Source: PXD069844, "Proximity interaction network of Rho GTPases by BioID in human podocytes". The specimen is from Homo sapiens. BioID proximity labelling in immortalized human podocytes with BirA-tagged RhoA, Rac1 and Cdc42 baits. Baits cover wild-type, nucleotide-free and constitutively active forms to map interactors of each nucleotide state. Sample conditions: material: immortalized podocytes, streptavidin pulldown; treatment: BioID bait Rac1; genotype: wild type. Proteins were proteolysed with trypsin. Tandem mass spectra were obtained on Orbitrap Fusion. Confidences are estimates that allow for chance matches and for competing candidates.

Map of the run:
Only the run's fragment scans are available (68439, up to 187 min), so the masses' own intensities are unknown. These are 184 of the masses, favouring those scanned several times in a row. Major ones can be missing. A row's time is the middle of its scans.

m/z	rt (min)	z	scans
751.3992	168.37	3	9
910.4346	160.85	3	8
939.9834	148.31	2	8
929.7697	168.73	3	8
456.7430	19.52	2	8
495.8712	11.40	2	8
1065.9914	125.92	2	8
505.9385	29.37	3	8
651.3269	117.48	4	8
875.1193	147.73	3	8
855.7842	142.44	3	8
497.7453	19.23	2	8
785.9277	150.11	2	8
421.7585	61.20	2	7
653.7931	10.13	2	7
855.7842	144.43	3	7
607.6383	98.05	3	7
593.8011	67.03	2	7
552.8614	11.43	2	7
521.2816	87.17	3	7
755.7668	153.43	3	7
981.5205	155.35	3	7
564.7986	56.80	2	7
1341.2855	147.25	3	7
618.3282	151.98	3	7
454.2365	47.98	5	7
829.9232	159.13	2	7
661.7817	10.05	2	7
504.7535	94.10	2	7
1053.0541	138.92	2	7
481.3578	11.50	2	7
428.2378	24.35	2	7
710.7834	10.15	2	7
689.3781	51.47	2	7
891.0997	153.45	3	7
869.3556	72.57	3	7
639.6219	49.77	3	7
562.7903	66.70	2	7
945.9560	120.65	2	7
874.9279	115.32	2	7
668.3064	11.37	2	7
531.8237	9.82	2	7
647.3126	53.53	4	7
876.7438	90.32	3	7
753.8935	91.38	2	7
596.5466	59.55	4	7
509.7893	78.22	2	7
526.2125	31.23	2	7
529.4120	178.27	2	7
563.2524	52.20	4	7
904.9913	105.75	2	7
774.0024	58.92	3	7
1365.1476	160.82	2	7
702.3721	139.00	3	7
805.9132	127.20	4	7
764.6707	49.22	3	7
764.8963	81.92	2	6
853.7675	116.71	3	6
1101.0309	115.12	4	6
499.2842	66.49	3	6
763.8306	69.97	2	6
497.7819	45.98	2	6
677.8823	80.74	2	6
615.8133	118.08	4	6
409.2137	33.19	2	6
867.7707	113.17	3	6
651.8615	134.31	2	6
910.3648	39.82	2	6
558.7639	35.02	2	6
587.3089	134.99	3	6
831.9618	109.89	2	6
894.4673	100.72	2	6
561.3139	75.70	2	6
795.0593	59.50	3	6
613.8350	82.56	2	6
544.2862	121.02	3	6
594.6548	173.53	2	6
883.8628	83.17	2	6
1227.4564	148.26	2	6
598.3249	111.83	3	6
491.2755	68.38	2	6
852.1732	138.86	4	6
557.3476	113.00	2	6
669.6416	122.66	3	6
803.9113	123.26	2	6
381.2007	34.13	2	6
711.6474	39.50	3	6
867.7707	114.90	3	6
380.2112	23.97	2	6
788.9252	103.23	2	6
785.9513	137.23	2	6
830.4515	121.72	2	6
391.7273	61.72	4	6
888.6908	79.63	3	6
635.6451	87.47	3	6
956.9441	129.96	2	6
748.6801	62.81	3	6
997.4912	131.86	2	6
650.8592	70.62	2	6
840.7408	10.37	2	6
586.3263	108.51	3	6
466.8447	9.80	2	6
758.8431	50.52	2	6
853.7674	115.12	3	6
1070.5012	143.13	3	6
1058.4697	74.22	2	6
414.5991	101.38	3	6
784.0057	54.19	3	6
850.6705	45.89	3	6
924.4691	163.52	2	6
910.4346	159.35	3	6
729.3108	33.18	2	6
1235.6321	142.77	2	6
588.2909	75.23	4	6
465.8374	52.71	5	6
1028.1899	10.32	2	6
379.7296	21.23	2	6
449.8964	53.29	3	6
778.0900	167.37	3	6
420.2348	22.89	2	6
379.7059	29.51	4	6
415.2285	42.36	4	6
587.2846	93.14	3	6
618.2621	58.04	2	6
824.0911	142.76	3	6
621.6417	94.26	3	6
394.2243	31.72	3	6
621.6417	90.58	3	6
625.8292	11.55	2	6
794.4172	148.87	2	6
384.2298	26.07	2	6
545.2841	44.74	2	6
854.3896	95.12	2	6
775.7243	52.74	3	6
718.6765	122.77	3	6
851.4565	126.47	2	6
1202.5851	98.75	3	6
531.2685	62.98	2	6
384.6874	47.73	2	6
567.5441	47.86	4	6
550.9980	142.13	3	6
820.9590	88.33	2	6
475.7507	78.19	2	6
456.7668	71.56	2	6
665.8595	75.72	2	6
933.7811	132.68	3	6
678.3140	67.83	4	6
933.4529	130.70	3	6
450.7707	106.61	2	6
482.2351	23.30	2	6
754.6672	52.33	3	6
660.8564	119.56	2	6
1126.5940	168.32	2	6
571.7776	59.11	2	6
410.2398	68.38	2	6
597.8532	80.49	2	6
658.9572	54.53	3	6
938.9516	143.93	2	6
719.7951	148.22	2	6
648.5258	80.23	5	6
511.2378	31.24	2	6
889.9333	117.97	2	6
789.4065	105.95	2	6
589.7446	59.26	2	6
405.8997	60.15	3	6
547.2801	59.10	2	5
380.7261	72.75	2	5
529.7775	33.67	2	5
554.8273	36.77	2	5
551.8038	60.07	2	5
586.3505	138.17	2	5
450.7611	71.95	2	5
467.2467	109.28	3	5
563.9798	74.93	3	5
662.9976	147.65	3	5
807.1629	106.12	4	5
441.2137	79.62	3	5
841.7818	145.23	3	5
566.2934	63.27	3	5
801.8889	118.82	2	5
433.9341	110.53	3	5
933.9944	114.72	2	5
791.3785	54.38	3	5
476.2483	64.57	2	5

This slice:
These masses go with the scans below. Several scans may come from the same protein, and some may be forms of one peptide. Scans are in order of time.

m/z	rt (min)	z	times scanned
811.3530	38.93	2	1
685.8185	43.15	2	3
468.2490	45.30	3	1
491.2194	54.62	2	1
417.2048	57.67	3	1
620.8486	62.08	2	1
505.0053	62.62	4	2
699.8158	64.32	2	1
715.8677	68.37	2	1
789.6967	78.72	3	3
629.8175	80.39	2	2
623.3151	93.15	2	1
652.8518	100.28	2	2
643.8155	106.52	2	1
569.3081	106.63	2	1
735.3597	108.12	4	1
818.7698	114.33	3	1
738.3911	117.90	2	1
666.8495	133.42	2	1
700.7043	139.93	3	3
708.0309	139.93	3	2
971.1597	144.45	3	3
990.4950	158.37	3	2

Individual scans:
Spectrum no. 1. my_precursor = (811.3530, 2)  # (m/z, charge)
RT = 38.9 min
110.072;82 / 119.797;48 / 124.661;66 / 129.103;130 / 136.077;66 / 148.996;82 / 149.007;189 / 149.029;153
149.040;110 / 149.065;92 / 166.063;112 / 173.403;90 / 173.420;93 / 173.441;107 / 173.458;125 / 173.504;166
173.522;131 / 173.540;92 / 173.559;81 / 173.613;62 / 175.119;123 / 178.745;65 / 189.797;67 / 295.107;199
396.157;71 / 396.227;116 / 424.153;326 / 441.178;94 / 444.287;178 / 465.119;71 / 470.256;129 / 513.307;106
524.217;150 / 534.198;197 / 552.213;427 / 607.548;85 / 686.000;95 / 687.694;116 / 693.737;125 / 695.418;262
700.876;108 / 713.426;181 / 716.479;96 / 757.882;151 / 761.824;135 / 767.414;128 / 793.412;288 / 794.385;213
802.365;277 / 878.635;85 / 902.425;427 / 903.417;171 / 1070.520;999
Annotation: 175.12 y1 | 470.26 y4 | 902.43 y8 | 1070.52 y10 | 166.06 b1 | 295.11 b2 | 424.15 b3 | 552.21 b4 | 534.20 b4-H2O | 396.16 a3 | 524.22 a4 | 802.37 precursor-H2O²⁺ | 110.07 immonium H | 136.08 immonium Y
Plausible peptides: {"[Formyl]-HEEQPAPGYDTHGR": "probable, 90%"}

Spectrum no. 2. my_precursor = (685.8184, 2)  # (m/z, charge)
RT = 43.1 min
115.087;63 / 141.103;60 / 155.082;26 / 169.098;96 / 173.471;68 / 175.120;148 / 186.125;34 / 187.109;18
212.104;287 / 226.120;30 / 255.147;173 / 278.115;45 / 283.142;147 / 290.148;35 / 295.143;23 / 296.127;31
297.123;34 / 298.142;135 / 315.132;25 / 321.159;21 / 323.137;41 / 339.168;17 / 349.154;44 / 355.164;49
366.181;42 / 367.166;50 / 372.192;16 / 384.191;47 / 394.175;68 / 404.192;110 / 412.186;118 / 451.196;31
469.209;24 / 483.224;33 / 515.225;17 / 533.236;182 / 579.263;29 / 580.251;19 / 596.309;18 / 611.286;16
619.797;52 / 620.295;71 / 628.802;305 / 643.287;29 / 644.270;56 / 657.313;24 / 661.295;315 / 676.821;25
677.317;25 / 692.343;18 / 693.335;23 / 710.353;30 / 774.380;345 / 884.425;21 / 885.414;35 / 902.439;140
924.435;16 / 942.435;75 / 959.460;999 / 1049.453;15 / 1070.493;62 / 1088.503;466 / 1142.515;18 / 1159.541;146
Annotation: 175.12 y1 | 290.15 y2 | 404.19 y3 | 533.24 y4 | 661.30 y5 | 774.38 y6 | 902.44 y7 | 959.46 y8 | 1088.50 y9 | 1159.54 y10 | 628.80 y11²⁺ | 657.31 y12²⁺ | 212.10 b3 | 283.14 b4 | 412.19 b5 | 469.21 b6 | 710.35 b8 | 515.23 y4-H2O | 643.29 y5-H2O | 644.27 y5-NH3 | 884.43 y7-H2O | 885.41 y7-NH3 | 942.44 y8-NH3 | 1070.49 y9-H2O | 1142.52 y10-NH3 | 619.80 y11-H2O²⁺ | 394.18 b5-H2O | 451.20 b6-H2O | 579.26 b7-H2O | 692.34 b8-H2O | 255.15 a4 | 384.19 a5 | 676.82 precursor-H2O²⁺ | 677.32 precursor-NH3²⁺ | 141.10 internal PA-CO | 155.08 internal GP | 169.10 internal PA | 226.12 internal GPA | 297.12 internal EGQ-H2O | 298.14 internal PAE | 315.13 internal EGQ | 355.16 internal GPAE | 483.22 internal PAEGQ | 596.31 internal PAEGQL | 620.30 y11-H2O²⁺+i
Plausible peptides: {"GGPAEGQLQENDR": "secure, 99%"}

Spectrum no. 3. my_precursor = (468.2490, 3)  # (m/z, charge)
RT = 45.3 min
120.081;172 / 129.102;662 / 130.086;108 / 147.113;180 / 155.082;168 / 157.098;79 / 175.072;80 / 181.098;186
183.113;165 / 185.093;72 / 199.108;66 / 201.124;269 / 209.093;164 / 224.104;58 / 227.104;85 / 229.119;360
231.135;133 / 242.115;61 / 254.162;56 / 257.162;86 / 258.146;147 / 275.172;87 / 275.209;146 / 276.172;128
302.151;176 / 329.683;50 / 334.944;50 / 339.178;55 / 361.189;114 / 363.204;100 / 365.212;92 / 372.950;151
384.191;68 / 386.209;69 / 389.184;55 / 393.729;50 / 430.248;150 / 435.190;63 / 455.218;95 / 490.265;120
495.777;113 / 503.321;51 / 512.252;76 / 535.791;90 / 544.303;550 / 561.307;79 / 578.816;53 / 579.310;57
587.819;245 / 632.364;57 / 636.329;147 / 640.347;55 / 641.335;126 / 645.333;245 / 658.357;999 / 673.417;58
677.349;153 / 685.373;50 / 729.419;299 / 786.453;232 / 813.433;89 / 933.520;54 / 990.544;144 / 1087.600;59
Annotation: 147.11 y1 | 275.17 y2 | 490.27 y4 | 561.31 y5 | 658.36 y6 | 329.68 y6²⁺ | 786.45 y7 | 393.73 y7²⁺ | 933.52 y8 | 990.54 y9 | 495.78 y9²⁺ | 1087.60 y10 | 544.30 y10²⁺ | 363.20 y10³⁺ | 587.82 y11²⁺ | 645.33 y12²⁺ | 229.12 b2 | 129.10 y1-H2O | 130.09 y1-NH3 | 257.16 y2-H2O | 258.15 y2-NH3 | 386.21 y3-NH3 | 640.35 y6-H2O | 641.34 y6-NH3 | 535.79 y10-NH3²⁺ | 578.82 y11-H2O²⁺ | 579.31 y11-NH3²⁺ | 636.33 y12-H2O²⁺ | 201.12 a2 | 155.08 internal PG | 157.10 internal SP-CO | 185.09 internal SP | 224.10 internal SPG-H2O | 242.12 internal SPG | 276.17 internal FK | 302.15 internal PGF | 384.19 internal PASQ | 389.18 internal SPGF | 430.25 internal PGFK | 512.25 internal PASQQ | 120.08 immonium F
Plausible peptides: {"IDSPGFKPASQQK": "secure, 99%"}

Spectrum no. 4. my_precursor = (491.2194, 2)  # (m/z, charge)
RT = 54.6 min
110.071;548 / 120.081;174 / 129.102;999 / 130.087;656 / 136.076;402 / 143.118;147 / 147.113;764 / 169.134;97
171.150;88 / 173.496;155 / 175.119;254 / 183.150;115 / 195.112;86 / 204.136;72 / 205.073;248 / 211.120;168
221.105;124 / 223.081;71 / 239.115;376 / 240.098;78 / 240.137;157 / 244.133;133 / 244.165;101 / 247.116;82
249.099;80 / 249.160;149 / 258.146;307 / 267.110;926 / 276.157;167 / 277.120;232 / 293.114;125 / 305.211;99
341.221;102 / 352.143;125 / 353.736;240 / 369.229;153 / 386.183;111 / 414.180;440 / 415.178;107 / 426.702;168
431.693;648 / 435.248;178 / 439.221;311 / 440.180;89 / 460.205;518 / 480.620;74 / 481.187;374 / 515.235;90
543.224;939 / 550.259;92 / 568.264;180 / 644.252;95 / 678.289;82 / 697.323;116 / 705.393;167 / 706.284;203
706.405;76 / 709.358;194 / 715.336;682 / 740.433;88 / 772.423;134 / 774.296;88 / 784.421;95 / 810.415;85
Annotation: 147.11 y1 | 276.16 y2 | 439.22 y3 | 568.26 y4 | 715.34 y5 | 426.70 y6²⁺ | 267.11 b2 | 414.18 b3 | 543.22 b4 | 706.28 b5 | 129.10 y1-H2O | 130.09 y1-NH3 | 258.15 y2-H2O | 550.26 y4-H2O | 697.32 y5-H2O | 249.10 b2-H2O | 239.12 a2 | 386.18 a3 | 678.29 a5 | 277.12 internal FE | 293.11 internal EY | 110.07 immonium H | 120.08 immonium F | 136.08 immonium Y
Plausible peptides: {"[Formyl]-THFEYEK": "probable, 85%"}

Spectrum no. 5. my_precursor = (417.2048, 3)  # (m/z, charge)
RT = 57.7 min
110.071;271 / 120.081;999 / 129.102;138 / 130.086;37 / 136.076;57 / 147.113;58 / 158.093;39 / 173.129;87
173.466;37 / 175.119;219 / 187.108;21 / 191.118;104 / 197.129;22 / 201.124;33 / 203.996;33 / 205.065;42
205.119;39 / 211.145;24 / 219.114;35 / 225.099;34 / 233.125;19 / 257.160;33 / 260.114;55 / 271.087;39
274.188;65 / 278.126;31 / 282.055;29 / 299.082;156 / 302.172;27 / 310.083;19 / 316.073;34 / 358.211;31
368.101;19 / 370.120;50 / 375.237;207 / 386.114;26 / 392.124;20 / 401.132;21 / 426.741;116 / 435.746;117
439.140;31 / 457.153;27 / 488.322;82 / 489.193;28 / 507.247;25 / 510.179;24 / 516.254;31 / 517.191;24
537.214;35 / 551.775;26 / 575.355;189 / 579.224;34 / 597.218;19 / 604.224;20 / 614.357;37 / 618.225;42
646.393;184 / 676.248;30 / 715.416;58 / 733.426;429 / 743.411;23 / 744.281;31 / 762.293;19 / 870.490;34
Annotation: 175.12 y1 | 274.19 y2 | 375.24 y3 | 488.32 y4 | 575.36 y5 | 646.39 y6 | 733.43 y7 | 870.49 y8 | 435.75 y8²⁺ | 516.25 y9²⁺ | 551.78 y10²⁺ | 219.11 b2 | 517.19 b4 | 604.22 b5 | 762.29 b7 | 158.09 y1-NH3 | 257.16 y2-NH3 | 358.21 y3-NH3 | 715.42 y7-H2O | 426.74 y8-H2O²⁺ | 507.25 y9-H2O²⁺ | 744.28 b7-H2O | 191.12 a2 | 489.19 a4 | 173.13 internal SL-CO | 201.12 internal SL | 225.10 internal HS | 271.09 internal C[Carboxymethyl]H-CO | 299.08 internal C[Carboxymethyl]H | 302.17 internal SLT | 370.12 internal AC[Carboxymethyl]H | 386.11 internal C[Carboxymethyl]HS | 457.15 internal AC[Carboxymethyl]HS | 110.07 immonium H | 120.08 immonium F
Plausible peptides: {"FAC[Carboxymethyl]HSASLTVR": "secure, 99%"}

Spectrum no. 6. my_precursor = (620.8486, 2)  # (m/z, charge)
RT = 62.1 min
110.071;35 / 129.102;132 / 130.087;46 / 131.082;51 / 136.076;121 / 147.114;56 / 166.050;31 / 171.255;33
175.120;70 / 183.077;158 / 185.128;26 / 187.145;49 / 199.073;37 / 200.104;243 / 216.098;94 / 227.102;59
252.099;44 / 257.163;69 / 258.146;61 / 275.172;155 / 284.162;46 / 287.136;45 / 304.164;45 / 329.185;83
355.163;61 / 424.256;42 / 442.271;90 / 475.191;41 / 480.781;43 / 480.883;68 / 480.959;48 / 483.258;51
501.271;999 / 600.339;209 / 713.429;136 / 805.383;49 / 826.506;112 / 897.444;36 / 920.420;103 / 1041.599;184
Annotation: 147.11 y1 | 275.17 y2 | 501.27 y4 | 600.34 y5 | 713.43 y6 | 826.51 y7 | 1041.60 y9 | 200.10 b2 | 287.14 b3 | 129.10 y1-H2O | 130.09 y1-NH3 | 257.16 y2-H2O | 258.15 y2-NH3 | 483.26 y4-H2O | 183.08 b2-NH3 | 216.10 internal QS | 227.10 internal PE | 329.19 internal SQL | 355.16 internal PEQ | 442.27 internal SQLL
Plausible peptides: {"AQSQLLVPEQK": "secure, 99%"}

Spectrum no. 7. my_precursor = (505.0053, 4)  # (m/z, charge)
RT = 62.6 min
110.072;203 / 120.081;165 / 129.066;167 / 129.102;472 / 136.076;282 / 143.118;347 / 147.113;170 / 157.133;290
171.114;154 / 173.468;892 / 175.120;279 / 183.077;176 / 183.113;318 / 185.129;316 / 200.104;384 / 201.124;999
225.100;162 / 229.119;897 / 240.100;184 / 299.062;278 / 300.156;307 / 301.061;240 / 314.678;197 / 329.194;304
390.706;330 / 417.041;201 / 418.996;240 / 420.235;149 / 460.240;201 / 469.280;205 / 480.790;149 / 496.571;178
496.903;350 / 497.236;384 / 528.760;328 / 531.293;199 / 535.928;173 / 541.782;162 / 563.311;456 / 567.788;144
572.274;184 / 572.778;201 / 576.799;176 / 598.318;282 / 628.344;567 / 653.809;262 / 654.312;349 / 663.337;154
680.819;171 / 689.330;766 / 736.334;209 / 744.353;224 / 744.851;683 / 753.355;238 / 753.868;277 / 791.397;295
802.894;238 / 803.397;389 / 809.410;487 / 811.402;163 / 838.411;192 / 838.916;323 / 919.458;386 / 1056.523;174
Annotation: 175.12 y1 | 329.19 y3 | 563.31 y5 | 791.40 y7 | 919.46 y8 | 1056.52 y9 | 528.76 y9²⁺ | 572.27 y10²⁺ | 653.81 y11²⁺ | 689.33 y12²⁺ | 753.36 y13²⁺ | 802.89 y14²⁺ | 838.41 y15²⁺ | 229.12 b2 | 680.82 y12-NH3²⁺ | 744.35 y13-H2O²⁺ | 744.85 y13-NH3²⁺ | 201.12 a2 | 300.16 internal DLA | 110.07 immonium H | 136.08 immonium Y | 572.78 y10²⁺+i | 654.31 y11²⁺+i | 803.40 y14²⁺+i | 838.92 y15²⁺+i
Plausible peptides: {"LDLAVQAYSHQNNPHGPR": "secure, 99%"}

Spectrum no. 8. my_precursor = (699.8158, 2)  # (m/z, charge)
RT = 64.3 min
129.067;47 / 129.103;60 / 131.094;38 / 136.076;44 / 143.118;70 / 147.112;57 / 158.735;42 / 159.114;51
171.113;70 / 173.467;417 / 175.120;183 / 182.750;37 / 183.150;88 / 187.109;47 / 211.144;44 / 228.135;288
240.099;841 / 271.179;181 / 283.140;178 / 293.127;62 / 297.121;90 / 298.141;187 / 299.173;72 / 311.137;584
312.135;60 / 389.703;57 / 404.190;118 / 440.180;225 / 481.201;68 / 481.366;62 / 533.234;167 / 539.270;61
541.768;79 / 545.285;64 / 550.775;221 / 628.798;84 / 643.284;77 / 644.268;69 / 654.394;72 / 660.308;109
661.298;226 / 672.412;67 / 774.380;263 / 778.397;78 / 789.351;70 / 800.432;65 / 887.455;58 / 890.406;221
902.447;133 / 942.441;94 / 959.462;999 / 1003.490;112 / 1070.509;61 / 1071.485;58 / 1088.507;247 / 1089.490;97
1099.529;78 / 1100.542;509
Compared with scan 2, the neutral mass is about 27.99 Da heavier. Shared peaks include that scan's y3, y4, y5, y6, y7, y8, y9 and y11²⁺. Moved by the same mass: scan 2's b3 to 240.10, b4 to 311.14, b5 to 440.18.
Annotation: 175.12 y1 | 404.19 y3 | 533.23 y4 | 661.30 y5 | 774.38 y6 | 902.45 y7 | 959.46 y8 | 1088.51 y9 | 628.80 y11²⁺ | 240.10 b3 | 311.14 b4 | 440.18 b5 | 643.28 y5-H2O | 644.27 y5-NH3 | 942.44 y8-NH3 | 1070.51 y9-H2O | 1071.49 y9-NH3 | 293.13 b4-H2O | 283.14 a4 | 298.14 internal PAE | 299.17 internal GQL
Plausible peptides: {"[Formyl]-GGPAEGQLQENDR": "probable, 90%"}

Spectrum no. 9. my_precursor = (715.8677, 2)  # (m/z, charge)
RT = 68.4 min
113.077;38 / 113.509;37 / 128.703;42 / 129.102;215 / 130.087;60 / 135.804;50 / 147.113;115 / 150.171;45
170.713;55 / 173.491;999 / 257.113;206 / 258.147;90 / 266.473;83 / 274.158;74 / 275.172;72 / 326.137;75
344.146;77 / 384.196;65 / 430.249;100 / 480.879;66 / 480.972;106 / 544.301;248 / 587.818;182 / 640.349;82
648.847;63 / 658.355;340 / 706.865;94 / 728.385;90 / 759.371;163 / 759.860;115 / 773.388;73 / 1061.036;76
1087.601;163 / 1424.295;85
Annotation: 147.11 y1 | 275.17 y2 | 658.36 y6 | 1087.60 y10 | 544.30 y10²⁺ | 587.82 y11²⁺ | 257.11 b2 | 344.15 b3 | 773.39 b7 | 129.10 y1-H2O | 130.09 y1-NH3 | 258.15 y2-NH3 | 640.35 y6-H2O | 326.14 b3-H2O | 706.87 precursor-H2O²⁺ | 430.25 internal PGFK
Plausible peptides: {"[Formyl]-IDSPGFKPASQQK": "outside chance, 35%"}

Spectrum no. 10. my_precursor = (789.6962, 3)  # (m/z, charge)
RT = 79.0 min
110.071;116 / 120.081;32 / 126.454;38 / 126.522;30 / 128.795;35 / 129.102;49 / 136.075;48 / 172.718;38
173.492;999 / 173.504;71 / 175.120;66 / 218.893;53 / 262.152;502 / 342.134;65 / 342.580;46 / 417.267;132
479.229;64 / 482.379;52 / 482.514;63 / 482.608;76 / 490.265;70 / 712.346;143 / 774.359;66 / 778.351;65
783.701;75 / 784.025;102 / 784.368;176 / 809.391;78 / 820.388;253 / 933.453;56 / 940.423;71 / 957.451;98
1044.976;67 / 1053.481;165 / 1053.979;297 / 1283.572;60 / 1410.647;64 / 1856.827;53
Annotation: 175.12 y1 | 262.15 y2 | 490.27 y4 | 820.39 y7 | 957.45 y8 | 479.23 y8²⁺ | 712.35 b6 | 809.39 b7 | 1410.65 b12 | 774.36 b13²⁺ | 1053.48 b18²⁺ | 940.42 y8-NH3 | 1044.98 b18-NH3²⁺ | 783.70 precursor-H2O³⁺ | 784.03 precursor-NH3³⁺ | 110.07 immonium H | 120.08 immonium F | 136.08 immonium Y | 1053.98 b18²⁺+i
Plausible peptides: {"[Gln->pyro-Glu]-QPYPSRPPFDNQHSQDLDSR": "probable, 90%"}

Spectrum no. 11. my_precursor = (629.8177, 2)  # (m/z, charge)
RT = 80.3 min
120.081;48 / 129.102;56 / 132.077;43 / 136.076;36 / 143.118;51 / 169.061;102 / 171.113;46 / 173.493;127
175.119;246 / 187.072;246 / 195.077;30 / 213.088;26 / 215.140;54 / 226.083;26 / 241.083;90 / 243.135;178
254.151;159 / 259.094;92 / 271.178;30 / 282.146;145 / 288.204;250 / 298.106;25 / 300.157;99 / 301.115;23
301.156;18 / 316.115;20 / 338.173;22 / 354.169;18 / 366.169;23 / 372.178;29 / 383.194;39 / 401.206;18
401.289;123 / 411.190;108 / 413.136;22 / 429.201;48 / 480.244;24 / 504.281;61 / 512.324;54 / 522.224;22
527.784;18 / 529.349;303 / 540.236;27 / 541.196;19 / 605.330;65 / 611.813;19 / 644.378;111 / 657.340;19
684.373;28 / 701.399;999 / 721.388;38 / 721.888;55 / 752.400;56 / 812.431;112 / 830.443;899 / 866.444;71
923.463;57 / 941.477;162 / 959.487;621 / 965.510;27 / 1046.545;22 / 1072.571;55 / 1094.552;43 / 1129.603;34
Annotation: 175.12 y1 | 288.20 y2 | 401.29 y3 | 529.35 y4 | 644.38 y5 | 701.40 y6 | 830.44 y7 | 959.49 y8 | 480.24 y8²⁺ | 1072.57 y9 | 1129.60 y10 | 187.07 b2 | 300.16 b3 | 429.20 b4 | 271.18 y2-NH3 | 512.32 y4-NH3 | 684.37 y6-NH3 | 812.43 y7-H2O | 941.48 y8-H2O | 527.78 y9-H2O²⁺ | 169.06 b2-H2O | 282.15 b3-H2O | 411.19 b4-H2O | 540.24 b5-H2O | 401.21 a4 | 143.12 internal GL-CO | 171.11 internal GL | 215.14 internal LE-CO | 241.08 internal EE-H2O | 243.14 internal LE | 259.09 internal EE | 298.11 internal EEG-H2O | 301.12 internal GDQ | 316.12 internal EEG | 354.17 internal LEE-H2O | 372.18 internal LEE
Plausible peptides: {"EGLEEGDQILR": "secure, 99%"}

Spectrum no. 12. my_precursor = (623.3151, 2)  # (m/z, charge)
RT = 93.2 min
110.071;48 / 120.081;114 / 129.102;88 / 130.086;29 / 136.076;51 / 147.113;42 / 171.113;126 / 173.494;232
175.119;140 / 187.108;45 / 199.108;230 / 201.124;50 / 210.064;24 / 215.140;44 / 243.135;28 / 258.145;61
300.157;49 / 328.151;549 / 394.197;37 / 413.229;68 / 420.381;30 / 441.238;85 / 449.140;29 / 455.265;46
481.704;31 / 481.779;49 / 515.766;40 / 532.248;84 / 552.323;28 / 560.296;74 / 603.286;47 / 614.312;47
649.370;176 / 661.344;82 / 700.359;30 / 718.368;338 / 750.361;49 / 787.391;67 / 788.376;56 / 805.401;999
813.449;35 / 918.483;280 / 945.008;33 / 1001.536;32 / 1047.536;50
Annotation: 175.12 y1 | 413.23 y3 | 560.30 y4 | 661.34 y5 | 718.37 y6 | 805.40 y7 | 918.48 y8 | 1047.54 y9 | 199.11 b2 | 328.15 b3 | 441.24 b4 | 700.36 y6-H2O | 787.39 y7-H2O | 788.38 y7-NH3 | 394.20 y7-H2O²⁺ | 171.11 a2 | 300.16 a3 | 614.31 precursor-H2O²⁺ | 201.12 internal IS | 215.14 internal LE-CO | 243.14 internal LE | 258.15 internal ISG | 110.07 immonium H | 120.08 immonium F
Plausible peptides: {"[Formyl]-GLEISGTFTHR": "probable, 90%"}

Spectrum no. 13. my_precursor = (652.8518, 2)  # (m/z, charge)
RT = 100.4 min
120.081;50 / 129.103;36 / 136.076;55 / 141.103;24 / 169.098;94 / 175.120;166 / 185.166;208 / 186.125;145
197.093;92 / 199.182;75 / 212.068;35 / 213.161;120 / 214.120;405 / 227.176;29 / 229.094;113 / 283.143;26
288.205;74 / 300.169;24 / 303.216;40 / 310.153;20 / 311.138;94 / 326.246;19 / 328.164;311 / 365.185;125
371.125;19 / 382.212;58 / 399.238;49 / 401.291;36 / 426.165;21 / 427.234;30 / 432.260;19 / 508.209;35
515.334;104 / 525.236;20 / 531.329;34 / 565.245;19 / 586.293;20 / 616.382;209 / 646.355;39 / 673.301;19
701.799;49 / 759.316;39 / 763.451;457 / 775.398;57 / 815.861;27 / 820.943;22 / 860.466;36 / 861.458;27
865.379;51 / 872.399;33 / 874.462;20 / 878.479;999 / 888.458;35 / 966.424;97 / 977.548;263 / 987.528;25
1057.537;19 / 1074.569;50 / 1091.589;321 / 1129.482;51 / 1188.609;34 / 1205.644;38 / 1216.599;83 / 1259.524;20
Annotation: 175.12 y1 | 288.21 y2 | 401.29 y3 | 515.33 y4 | 616.38 y5 | 763.45 y6 | 878.48 y7 | 977.55 y8 | 1091.59 y9 | 1205.64 y10 | 214.12 b2 | 328.16 b3 | 427.23 b4 | 860.47 y7-H2O | 861.46 y7-NH3 | 1074.57 y9-NH3 | 1188.61 y10-NH3 | 197.09 b2-NH3 | 310.15 b3-H2O | 311.14 b3-NH3 | 525.24 b5-NH3 | 186.13 a2 | 300.17 a3 | 399.24 a4 | 199.18 internal II-CO | 227.18 internal II | 229.09 internal NN | 120.08 immonium F
Plausible peptides: {"VNNVDFTNIIR": "secure, 99%"}

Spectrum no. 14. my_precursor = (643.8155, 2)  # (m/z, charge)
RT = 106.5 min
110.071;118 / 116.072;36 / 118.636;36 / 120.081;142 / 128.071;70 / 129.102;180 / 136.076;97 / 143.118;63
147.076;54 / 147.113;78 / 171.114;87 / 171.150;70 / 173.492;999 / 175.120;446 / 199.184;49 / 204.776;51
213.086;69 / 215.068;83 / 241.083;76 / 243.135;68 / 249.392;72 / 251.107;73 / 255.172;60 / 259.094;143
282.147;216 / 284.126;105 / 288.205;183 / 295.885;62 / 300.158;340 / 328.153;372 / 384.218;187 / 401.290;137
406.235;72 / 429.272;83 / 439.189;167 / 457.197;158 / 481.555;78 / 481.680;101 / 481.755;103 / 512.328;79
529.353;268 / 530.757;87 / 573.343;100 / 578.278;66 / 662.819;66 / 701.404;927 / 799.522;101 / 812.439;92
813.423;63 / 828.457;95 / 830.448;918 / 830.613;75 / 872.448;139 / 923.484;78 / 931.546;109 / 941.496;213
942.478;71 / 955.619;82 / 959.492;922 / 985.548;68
Compared with scan 11, the neutral mass is about 28.00 Da heavier. Recurring here: scan 11's y1, y2, y3, y4, y6, y7 and y8. Moved by the same mass: scan 11's b2 to 215.07, b3 to 328.15, b4 to 457.20.
Annotation: 175.12 y1 | 288.21 y2 | 401.29 y3 | 529.35 y4 | 701.40 y6 | 830.45 y7 | 959.49 y8 | 215.07 b2 | 328.15 b3 | 457.20 b4 | 512.33 y4-NH3 | 812.44 y7-H2O | 813.42 y7-NH3 | 942.48 y8-NH3 | 439.19 b4-H2O | 300.16 a3 | 143.12 internal GL-CO | 171.11 internal GL | 241.08 internal EE-H2O | 243.14 internal LE | 259.09 internal EE
Plausible peptides: {"[Formyl]-EGLEEGDQILR": "probable, 90%"}

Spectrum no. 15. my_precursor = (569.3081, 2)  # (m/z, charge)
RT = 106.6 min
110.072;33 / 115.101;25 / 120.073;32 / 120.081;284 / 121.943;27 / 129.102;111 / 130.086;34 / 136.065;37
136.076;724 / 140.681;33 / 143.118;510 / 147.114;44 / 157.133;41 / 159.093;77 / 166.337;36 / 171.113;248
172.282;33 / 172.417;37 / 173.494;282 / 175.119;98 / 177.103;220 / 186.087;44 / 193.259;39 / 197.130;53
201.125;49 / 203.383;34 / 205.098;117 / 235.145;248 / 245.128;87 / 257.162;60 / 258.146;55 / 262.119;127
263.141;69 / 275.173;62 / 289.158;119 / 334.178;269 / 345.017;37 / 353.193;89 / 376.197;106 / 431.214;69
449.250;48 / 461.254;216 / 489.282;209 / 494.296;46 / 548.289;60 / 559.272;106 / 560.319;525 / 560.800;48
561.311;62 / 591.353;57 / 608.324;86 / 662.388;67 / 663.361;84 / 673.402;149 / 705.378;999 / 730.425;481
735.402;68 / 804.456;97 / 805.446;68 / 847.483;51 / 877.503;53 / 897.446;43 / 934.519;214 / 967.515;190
Annotation: 147.11 y1 | 275.17 y2 | 461.25 y3 | 608.32 y4 | 705.38 y5 | 353.19 y5²⁺ | 967.52 y7 | 171.11 b2 | 334.18 b3 | 129.10 y1-H2O | 130.09 y1-NH3 | 257.16 y2-H2O | 258.15 y2-NH3 | 143.12 a2 | 560.80 precursor-NH3²⁺ | 197.13 internal VP | 235.15 internal VY-CO | 245.13 internal PF | 263.14 internal VY | 431.21 internal PFW | 559.27 internal PFWQ | 120.08 immonium F | 136.08 immonium Y | 159.09 immonium W
Plausible peptides: {"AVYVPFWQK": "secure, 99%"}

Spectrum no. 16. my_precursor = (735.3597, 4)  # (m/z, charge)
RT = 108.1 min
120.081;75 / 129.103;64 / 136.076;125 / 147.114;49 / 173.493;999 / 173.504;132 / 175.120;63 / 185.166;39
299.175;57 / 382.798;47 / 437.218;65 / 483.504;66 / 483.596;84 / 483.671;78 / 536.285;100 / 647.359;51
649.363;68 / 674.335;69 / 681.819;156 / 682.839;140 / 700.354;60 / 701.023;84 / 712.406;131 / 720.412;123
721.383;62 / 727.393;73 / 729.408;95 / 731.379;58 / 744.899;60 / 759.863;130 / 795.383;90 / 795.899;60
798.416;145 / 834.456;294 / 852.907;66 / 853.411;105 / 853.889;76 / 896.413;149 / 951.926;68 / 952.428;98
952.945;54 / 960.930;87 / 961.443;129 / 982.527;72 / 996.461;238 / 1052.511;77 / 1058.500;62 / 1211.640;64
Annotation: 175.12 y1 | 729.41 y7 | 681.82 y12²⁺ | 759.86 y14²⁺ | 795.38 y15²⁺ | 852.91 y16²⁺ | 896.41 y17²⁺ | 960.93 y18²⁺ | 996.46 y19²⁺ | 437.22 b4 | 536.29 b5 | 649.36 b6 | 720.41 b7 | 834.46 b8 | 951.93 y18-H2O²⁺ | 952.43 y18-NH3²⁺ | 299.18 internal LAN | 136.08 immonium Y | 853.41 y16²⁺+i
Plausible peptides: {"GHELVLANIAESDAGVYTC[Carboxymethyl]HAANLAGQR": "secure, 99%"}

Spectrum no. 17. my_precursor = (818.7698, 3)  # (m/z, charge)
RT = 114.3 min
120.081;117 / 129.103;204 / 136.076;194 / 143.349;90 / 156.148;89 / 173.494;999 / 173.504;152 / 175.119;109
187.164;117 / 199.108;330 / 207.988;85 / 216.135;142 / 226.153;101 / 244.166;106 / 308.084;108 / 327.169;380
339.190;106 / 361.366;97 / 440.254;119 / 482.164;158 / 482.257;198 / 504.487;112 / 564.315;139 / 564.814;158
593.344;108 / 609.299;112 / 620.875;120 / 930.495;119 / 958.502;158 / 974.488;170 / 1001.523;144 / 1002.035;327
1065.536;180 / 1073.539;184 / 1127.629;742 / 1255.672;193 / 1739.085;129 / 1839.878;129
Annotation: 175.12 y1 | 1127.63 y10 | 564.32 y10²⁺ | 1255.67 y11 | 199.11 b2 | 327.17 b3 | 440.25 b4 | 564.81 y10²⁺+i
Plausible peptides: {"[Formyl]-GLQLGQTSTATIQPSQQAQIVTR": "uncertain, 40%"}

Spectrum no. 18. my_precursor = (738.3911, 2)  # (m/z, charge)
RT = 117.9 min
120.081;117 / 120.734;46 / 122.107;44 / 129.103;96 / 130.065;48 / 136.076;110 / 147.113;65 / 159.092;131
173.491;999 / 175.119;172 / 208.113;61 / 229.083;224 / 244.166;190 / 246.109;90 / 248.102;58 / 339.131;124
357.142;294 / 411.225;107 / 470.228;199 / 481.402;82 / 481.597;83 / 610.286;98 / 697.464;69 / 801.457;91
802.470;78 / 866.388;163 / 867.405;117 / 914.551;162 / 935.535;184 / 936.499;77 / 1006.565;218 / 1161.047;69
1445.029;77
Annotation: 147.11 y1 | 244.17 y2 | 935.54 y8 | 1006.57 y9 | 229.08 b2 | 357.14 b3 | 470.23 b4 | 129.10 y1-H2O | 339.13 b3-H2O | 610.29 b6-H2O | 136.08 immonium Y
Plausible peptides: {"[Formyl]-AEQLASVQYTLPK": "favoured, 80%"}

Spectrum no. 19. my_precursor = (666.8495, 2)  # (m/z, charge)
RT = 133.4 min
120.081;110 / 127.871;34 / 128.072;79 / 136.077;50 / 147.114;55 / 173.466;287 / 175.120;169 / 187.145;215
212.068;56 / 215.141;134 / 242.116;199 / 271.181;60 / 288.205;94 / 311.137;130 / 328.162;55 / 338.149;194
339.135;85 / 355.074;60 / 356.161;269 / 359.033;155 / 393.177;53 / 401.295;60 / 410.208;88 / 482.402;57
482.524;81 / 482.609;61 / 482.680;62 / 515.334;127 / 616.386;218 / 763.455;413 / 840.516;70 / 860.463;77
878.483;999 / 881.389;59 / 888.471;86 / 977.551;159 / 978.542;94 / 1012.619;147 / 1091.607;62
Relative to scan 13, the neutral mass is about 28.00 Da heavier. The peaks in common include that scan's y2, y3, y4, y5, y6, y7, y8 and y9. Shifted by that mass: that scan's b2 to 242.12, b3 to 356.16.
Annotation: 175.12 y1 | 288.21 y2 | 401.30 y3 | 515.33 y4 | 616.39 y5 | 763.46 y6 | 878.48 y7 | 977.55 y8 | 1091.61 y9 | 128.07 b1 | 242.12 b2 | 356.16 b3 | 271.18 y2-NH3 | 860.46 y7-H2O | 338.15 b3-H2O | 339.14 b3-NH3 | 328.16 a3 | 120.08 immonium F
Plausible peptides: {"[Formyl]-VNNVDFTNIIR": "probable, 85%"}

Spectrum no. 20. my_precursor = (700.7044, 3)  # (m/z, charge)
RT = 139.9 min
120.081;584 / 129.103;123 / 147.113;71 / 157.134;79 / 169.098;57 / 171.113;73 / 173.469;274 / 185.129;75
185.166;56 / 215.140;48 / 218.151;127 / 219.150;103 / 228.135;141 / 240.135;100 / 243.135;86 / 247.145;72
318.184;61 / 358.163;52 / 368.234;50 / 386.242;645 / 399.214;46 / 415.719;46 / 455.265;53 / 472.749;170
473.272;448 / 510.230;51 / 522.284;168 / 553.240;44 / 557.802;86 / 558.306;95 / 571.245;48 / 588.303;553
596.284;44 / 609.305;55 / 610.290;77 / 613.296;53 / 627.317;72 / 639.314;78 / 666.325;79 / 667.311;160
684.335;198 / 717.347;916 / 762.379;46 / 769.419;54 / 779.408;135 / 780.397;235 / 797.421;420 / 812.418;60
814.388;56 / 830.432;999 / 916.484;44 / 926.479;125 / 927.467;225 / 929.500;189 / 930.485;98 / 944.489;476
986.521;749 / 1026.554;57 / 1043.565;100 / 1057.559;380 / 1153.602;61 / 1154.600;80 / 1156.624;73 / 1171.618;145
Annotation: 147.11 y1 | 218.15 y2 | 386.24 y4 | 473.27 y5 | 588.30 y6 | 717.35 y7 | 830.43 y8 | 415.72 y8²⁺ | 929.50 y9 | 986.52 y10 | 1057.56 y11 | 1156.62 y12 | 185.13 b2 | 627.32 b7 | 684.34 b8 | 797.42 b9 | 944.49 b10 | 1043.57 b11 | 1171.62 b13 | 129.10 y1-H2O | 368.23 y4-H2O | 455.27 y5-H2O | 228.14 y5-H2O²⁺ | 812.42 y8-H2O | 510.23 b6-H2O | 609.31 b7-H2O | 610.29 b7-NH3 | 666.33 b8-H2O | 667.31 b8-NH3 | 779.41 b9-H2O | 780.40 b9-NH3 | 926.48 b10-H2O | 927.47 b10-NH3 | 1153.60 b13-H2O | 1154.60 b13-NH3 | 157.13 a2 | 169.10 internal PA | 171.11 internal GI | 215.14 internal LE-CO | 219.15 internal FV-CO | 240.14 internal PAA | 243.14 internal LE | 247.15 internal FV | 318.18 internal GIF | 358.16 internal LED | 120.08 immonium F
Plausible peptides: {"LAGGNDVGIFVAGVLEDSPAAK": "secure, 99%"}

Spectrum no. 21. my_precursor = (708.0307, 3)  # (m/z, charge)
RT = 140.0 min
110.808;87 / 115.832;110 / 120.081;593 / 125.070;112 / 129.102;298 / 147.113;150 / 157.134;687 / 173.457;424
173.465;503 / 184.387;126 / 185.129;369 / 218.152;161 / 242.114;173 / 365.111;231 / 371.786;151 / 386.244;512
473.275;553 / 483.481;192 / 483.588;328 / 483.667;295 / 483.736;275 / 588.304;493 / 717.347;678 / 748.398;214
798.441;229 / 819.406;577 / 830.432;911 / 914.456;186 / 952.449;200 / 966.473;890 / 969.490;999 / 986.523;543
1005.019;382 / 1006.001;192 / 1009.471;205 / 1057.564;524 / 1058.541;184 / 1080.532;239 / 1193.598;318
Against scan 20, this peptide measures about 21.98 Da heavier. The peaks in common include that scan's y2, y4, y5, y6, y7, y8, y10 and y11. Moved by the same mass: scan 20's b9 to 819.41, b10 to 966.47, b13 to 1193.60.
Annotation: 147.11 y1 | 218.15 y2 | 386.24 y4 | 473.28 y5 | 588.30 y6 | 717.35 y7 | 830.43 y8 | 986.52 y10 | 1057.56 y11 | 969.49 y20²⁺ | 1005.02 y21²⁺ | 185.13 b2 | 819.41 b9 | 966.47 b10 | 1193.60 b13 | 129.10 y1-H2O | 157.13 a2 | 120.08 immonium F
Plausible peptides: {"LAGGNDVGIFVAGVLEDSPAAK with a sodium ion in place of a proton (+21.982 Da); the site is not settled": "probable, 90%"}

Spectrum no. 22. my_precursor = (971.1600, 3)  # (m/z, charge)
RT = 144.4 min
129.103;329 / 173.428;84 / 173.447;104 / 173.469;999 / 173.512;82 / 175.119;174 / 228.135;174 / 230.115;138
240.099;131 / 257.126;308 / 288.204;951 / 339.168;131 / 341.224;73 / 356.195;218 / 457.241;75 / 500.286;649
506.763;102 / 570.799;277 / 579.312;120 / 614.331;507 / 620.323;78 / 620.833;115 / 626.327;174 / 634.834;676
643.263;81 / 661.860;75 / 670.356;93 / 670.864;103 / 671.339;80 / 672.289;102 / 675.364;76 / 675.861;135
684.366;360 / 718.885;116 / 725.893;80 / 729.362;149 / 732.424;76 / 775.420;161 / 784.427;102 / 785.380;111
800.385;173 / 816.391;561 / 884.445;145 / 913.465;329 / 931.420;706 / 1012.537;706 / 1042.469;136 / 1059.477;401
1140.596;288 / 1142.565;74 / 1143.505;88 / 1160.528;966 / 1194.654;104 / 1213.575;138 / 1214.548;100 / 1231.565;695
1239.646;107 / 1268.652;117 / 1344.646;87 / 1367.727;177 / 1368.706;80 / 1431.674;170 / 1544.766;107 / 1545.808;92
Annotation: 175.12 y1 | 288.20 y2 | 500.29 y4 | 614.33 y5 | 729.36 y6 | 816.39 y7 | 931.42 y8 | 1059.48 y9 | 1160.53 y10 | 1231.57 y11 | 1344.65 y12 | 1431.67 y13 | 1544.77 y14 | 671.34 b6 | 800.39 b7 | 913.47 b8 | 457.24 b8²⁺ | 1012.54 b9 | 1140.60 b10 | 570.80 b10²⁺ | 1268.65 b11 | 634.83 b11²⁺ | 1367.73 b12 | 684.37 b12²⁺ | 784.43 b14²⁺ | 1143.51 y10-NH3 | 1214.55 y11-NH3 | 626.33 b11-NH3²⁺ | 675.36 b12-H2O²⁺ | 675.86 b12-NH3²⁺ | 775.42 b14-H2O²⁺ | 228.14 internal VQ | 230.12 internal TQ | 257.13 internal QQ | 356.20 internal VQQ | 672.29 internal PSETQE
Plausible peptides: {"KPSETQELVQQVLSLATQDSDNPDLR": "secure, 99%"}

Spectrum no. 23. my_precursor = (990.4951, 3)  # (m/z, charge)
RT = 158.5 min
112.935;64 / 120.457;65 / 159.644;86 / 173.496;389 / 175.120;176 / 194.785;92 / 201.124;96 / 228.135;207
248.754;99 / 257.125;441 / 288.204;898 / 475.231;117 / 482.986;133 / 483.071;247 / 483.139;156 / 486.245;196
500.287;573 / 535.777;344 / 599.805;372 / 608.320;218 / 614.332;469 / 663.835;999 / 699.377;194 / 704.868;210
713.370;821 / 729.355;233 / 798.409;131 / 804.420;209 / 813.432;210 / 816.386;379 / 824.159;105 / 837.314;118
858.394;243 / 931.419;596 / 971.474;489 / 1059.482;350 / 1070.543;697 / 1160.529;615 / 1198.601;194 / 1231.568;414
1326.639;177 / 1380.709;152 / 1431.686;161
Relative to scan 22, the neutral mass is about 58.01 Da heavier. The peaks in common include that scan's y4, y5, y7, y8, y9, y10, y11 and y13. Shifted by that mass, divided by the ion's charge: scan 22's b6 to 729.36, b7 to 858.39, b8 to 971.47, b8²⁺ to 486.25, b9 to 1070.54.
Annotation: 175.12 y1 | 288.20 y2 | 500.29 y4 | 614.33 y5 | 816.39 y7 | 931.42 y8 | 1059.48 y9 | 1160.53 y10 | 1231.57 y11 | 1431.69 y13 | 729.36 b6 | 858.39 b7 | 971.47 b8 | 486.25 b8²⁺ | 1070.54 b9 | 535.78 b9²⁺ | 1198.60 b10 | 599.81 b10²⁺ | 663.84 b11²⁺ | 713.37 b12²⁺ | 813.43 b14²⁺ | 704.87 b12-NH3²⁺ | 804.42 b14-H2O²⁺ | 201.12 internal LS | 228.14 internal VQ | 257.13 internal QQ
Plausible peptides: {"K[Carboxymethyl]PSETQELVQQVLSLATQDSDNPDLR": "favoured, 65%"}

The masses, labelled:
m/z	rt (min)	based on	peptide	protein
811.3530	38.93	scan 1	[Formyl]-HEEQPAPGYDTHGR	TJP1
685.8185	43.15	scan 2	GGPAEGQLQENDR	TJP1
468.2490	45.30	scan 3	IDSPGFKPASQQK	TJP1
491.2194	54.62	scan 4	[Formyl]-THFEYEK	TJP1
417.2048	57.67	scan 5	FAC[Carboxymethyl]HSASLTVR	NONO
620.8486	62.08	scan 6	AQSQLLVPEQK	OCRL
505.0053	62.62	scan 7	LDLAVQAYSHQNNPHGPR	GJC1
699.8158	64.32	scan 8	[Formyl]-GGPAEGQLQENDR	TJP1
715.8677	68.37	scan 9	[Formyl]-IDSPGFKPASQQK (only a guess)	TJP1, if the peptide is right
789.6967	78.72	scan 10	[Gln->pyro-Glu]-QPYPSRPPFDNQHSQDLDSR	TJP1
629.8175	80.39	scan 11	EGLEEGDQILR	TJP1
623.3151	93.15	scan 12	[Formyl]-GLEISGTFTHR	AP2B1
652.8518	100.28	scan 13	VNNVDFTNIIR	TJP1
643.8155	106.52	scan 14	[Formyl]-EGLEEGDQILR	TJP1
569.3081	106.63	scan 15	AVYVPFWQK	TTF1
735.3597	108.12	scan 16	GHELVLANIAESDAGVYTC[Carboxymethyl]HAANLAGQR	PTK7
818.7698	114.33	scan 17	[Formyl]-GLQLGQTSTATIQPSQQAQIVTR (only a guess)	TOX4, if the peptide is right
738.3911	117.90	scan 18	[Formyl]-AEQLASVQYTLPK (uncertain)	TJP1, if the peptide is right
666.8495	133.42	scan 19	[Formyl]-VNNVDFTNIIR	TJP1
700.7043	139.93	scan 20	LAGGNDVGIFVAGVLEDSPAAK	TJP1
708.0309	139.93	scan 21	LAGGNDVGIFVAGVLEDSPAAK plus a sodium ion in place of a proton (+21.982 Da), site not determined	TJP1
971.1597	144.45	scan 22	KPSETQELVQQVLSLATQDSDNPDLR	AP2B1
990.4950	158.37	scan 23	K[Carboxymethyl]PSETQELVQQVLSLATQDSDNPDLR (uncertain)	AP2B1, if the peptide is right

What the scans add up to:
- Scans 1, 2, 3, 4, 8, 10, 11, 13, 14, 19, 20 and 21: 8 peptides of Tight junction protein 1 (TJP1, Q07157). These scans cover residues 62-74, 437-480, 523-529, 910-922, 1098-1117 and 1157-1170 of its 1748 residues. Scans 9 and 18 may belong here too.
- Scans 12 and 22: 2 peptides of AP-2 complex subunit beta (AP2B1, P63010). These scans cover residues 495-520 and 722-732 of its 937 residues. Scan 23 may belong here too.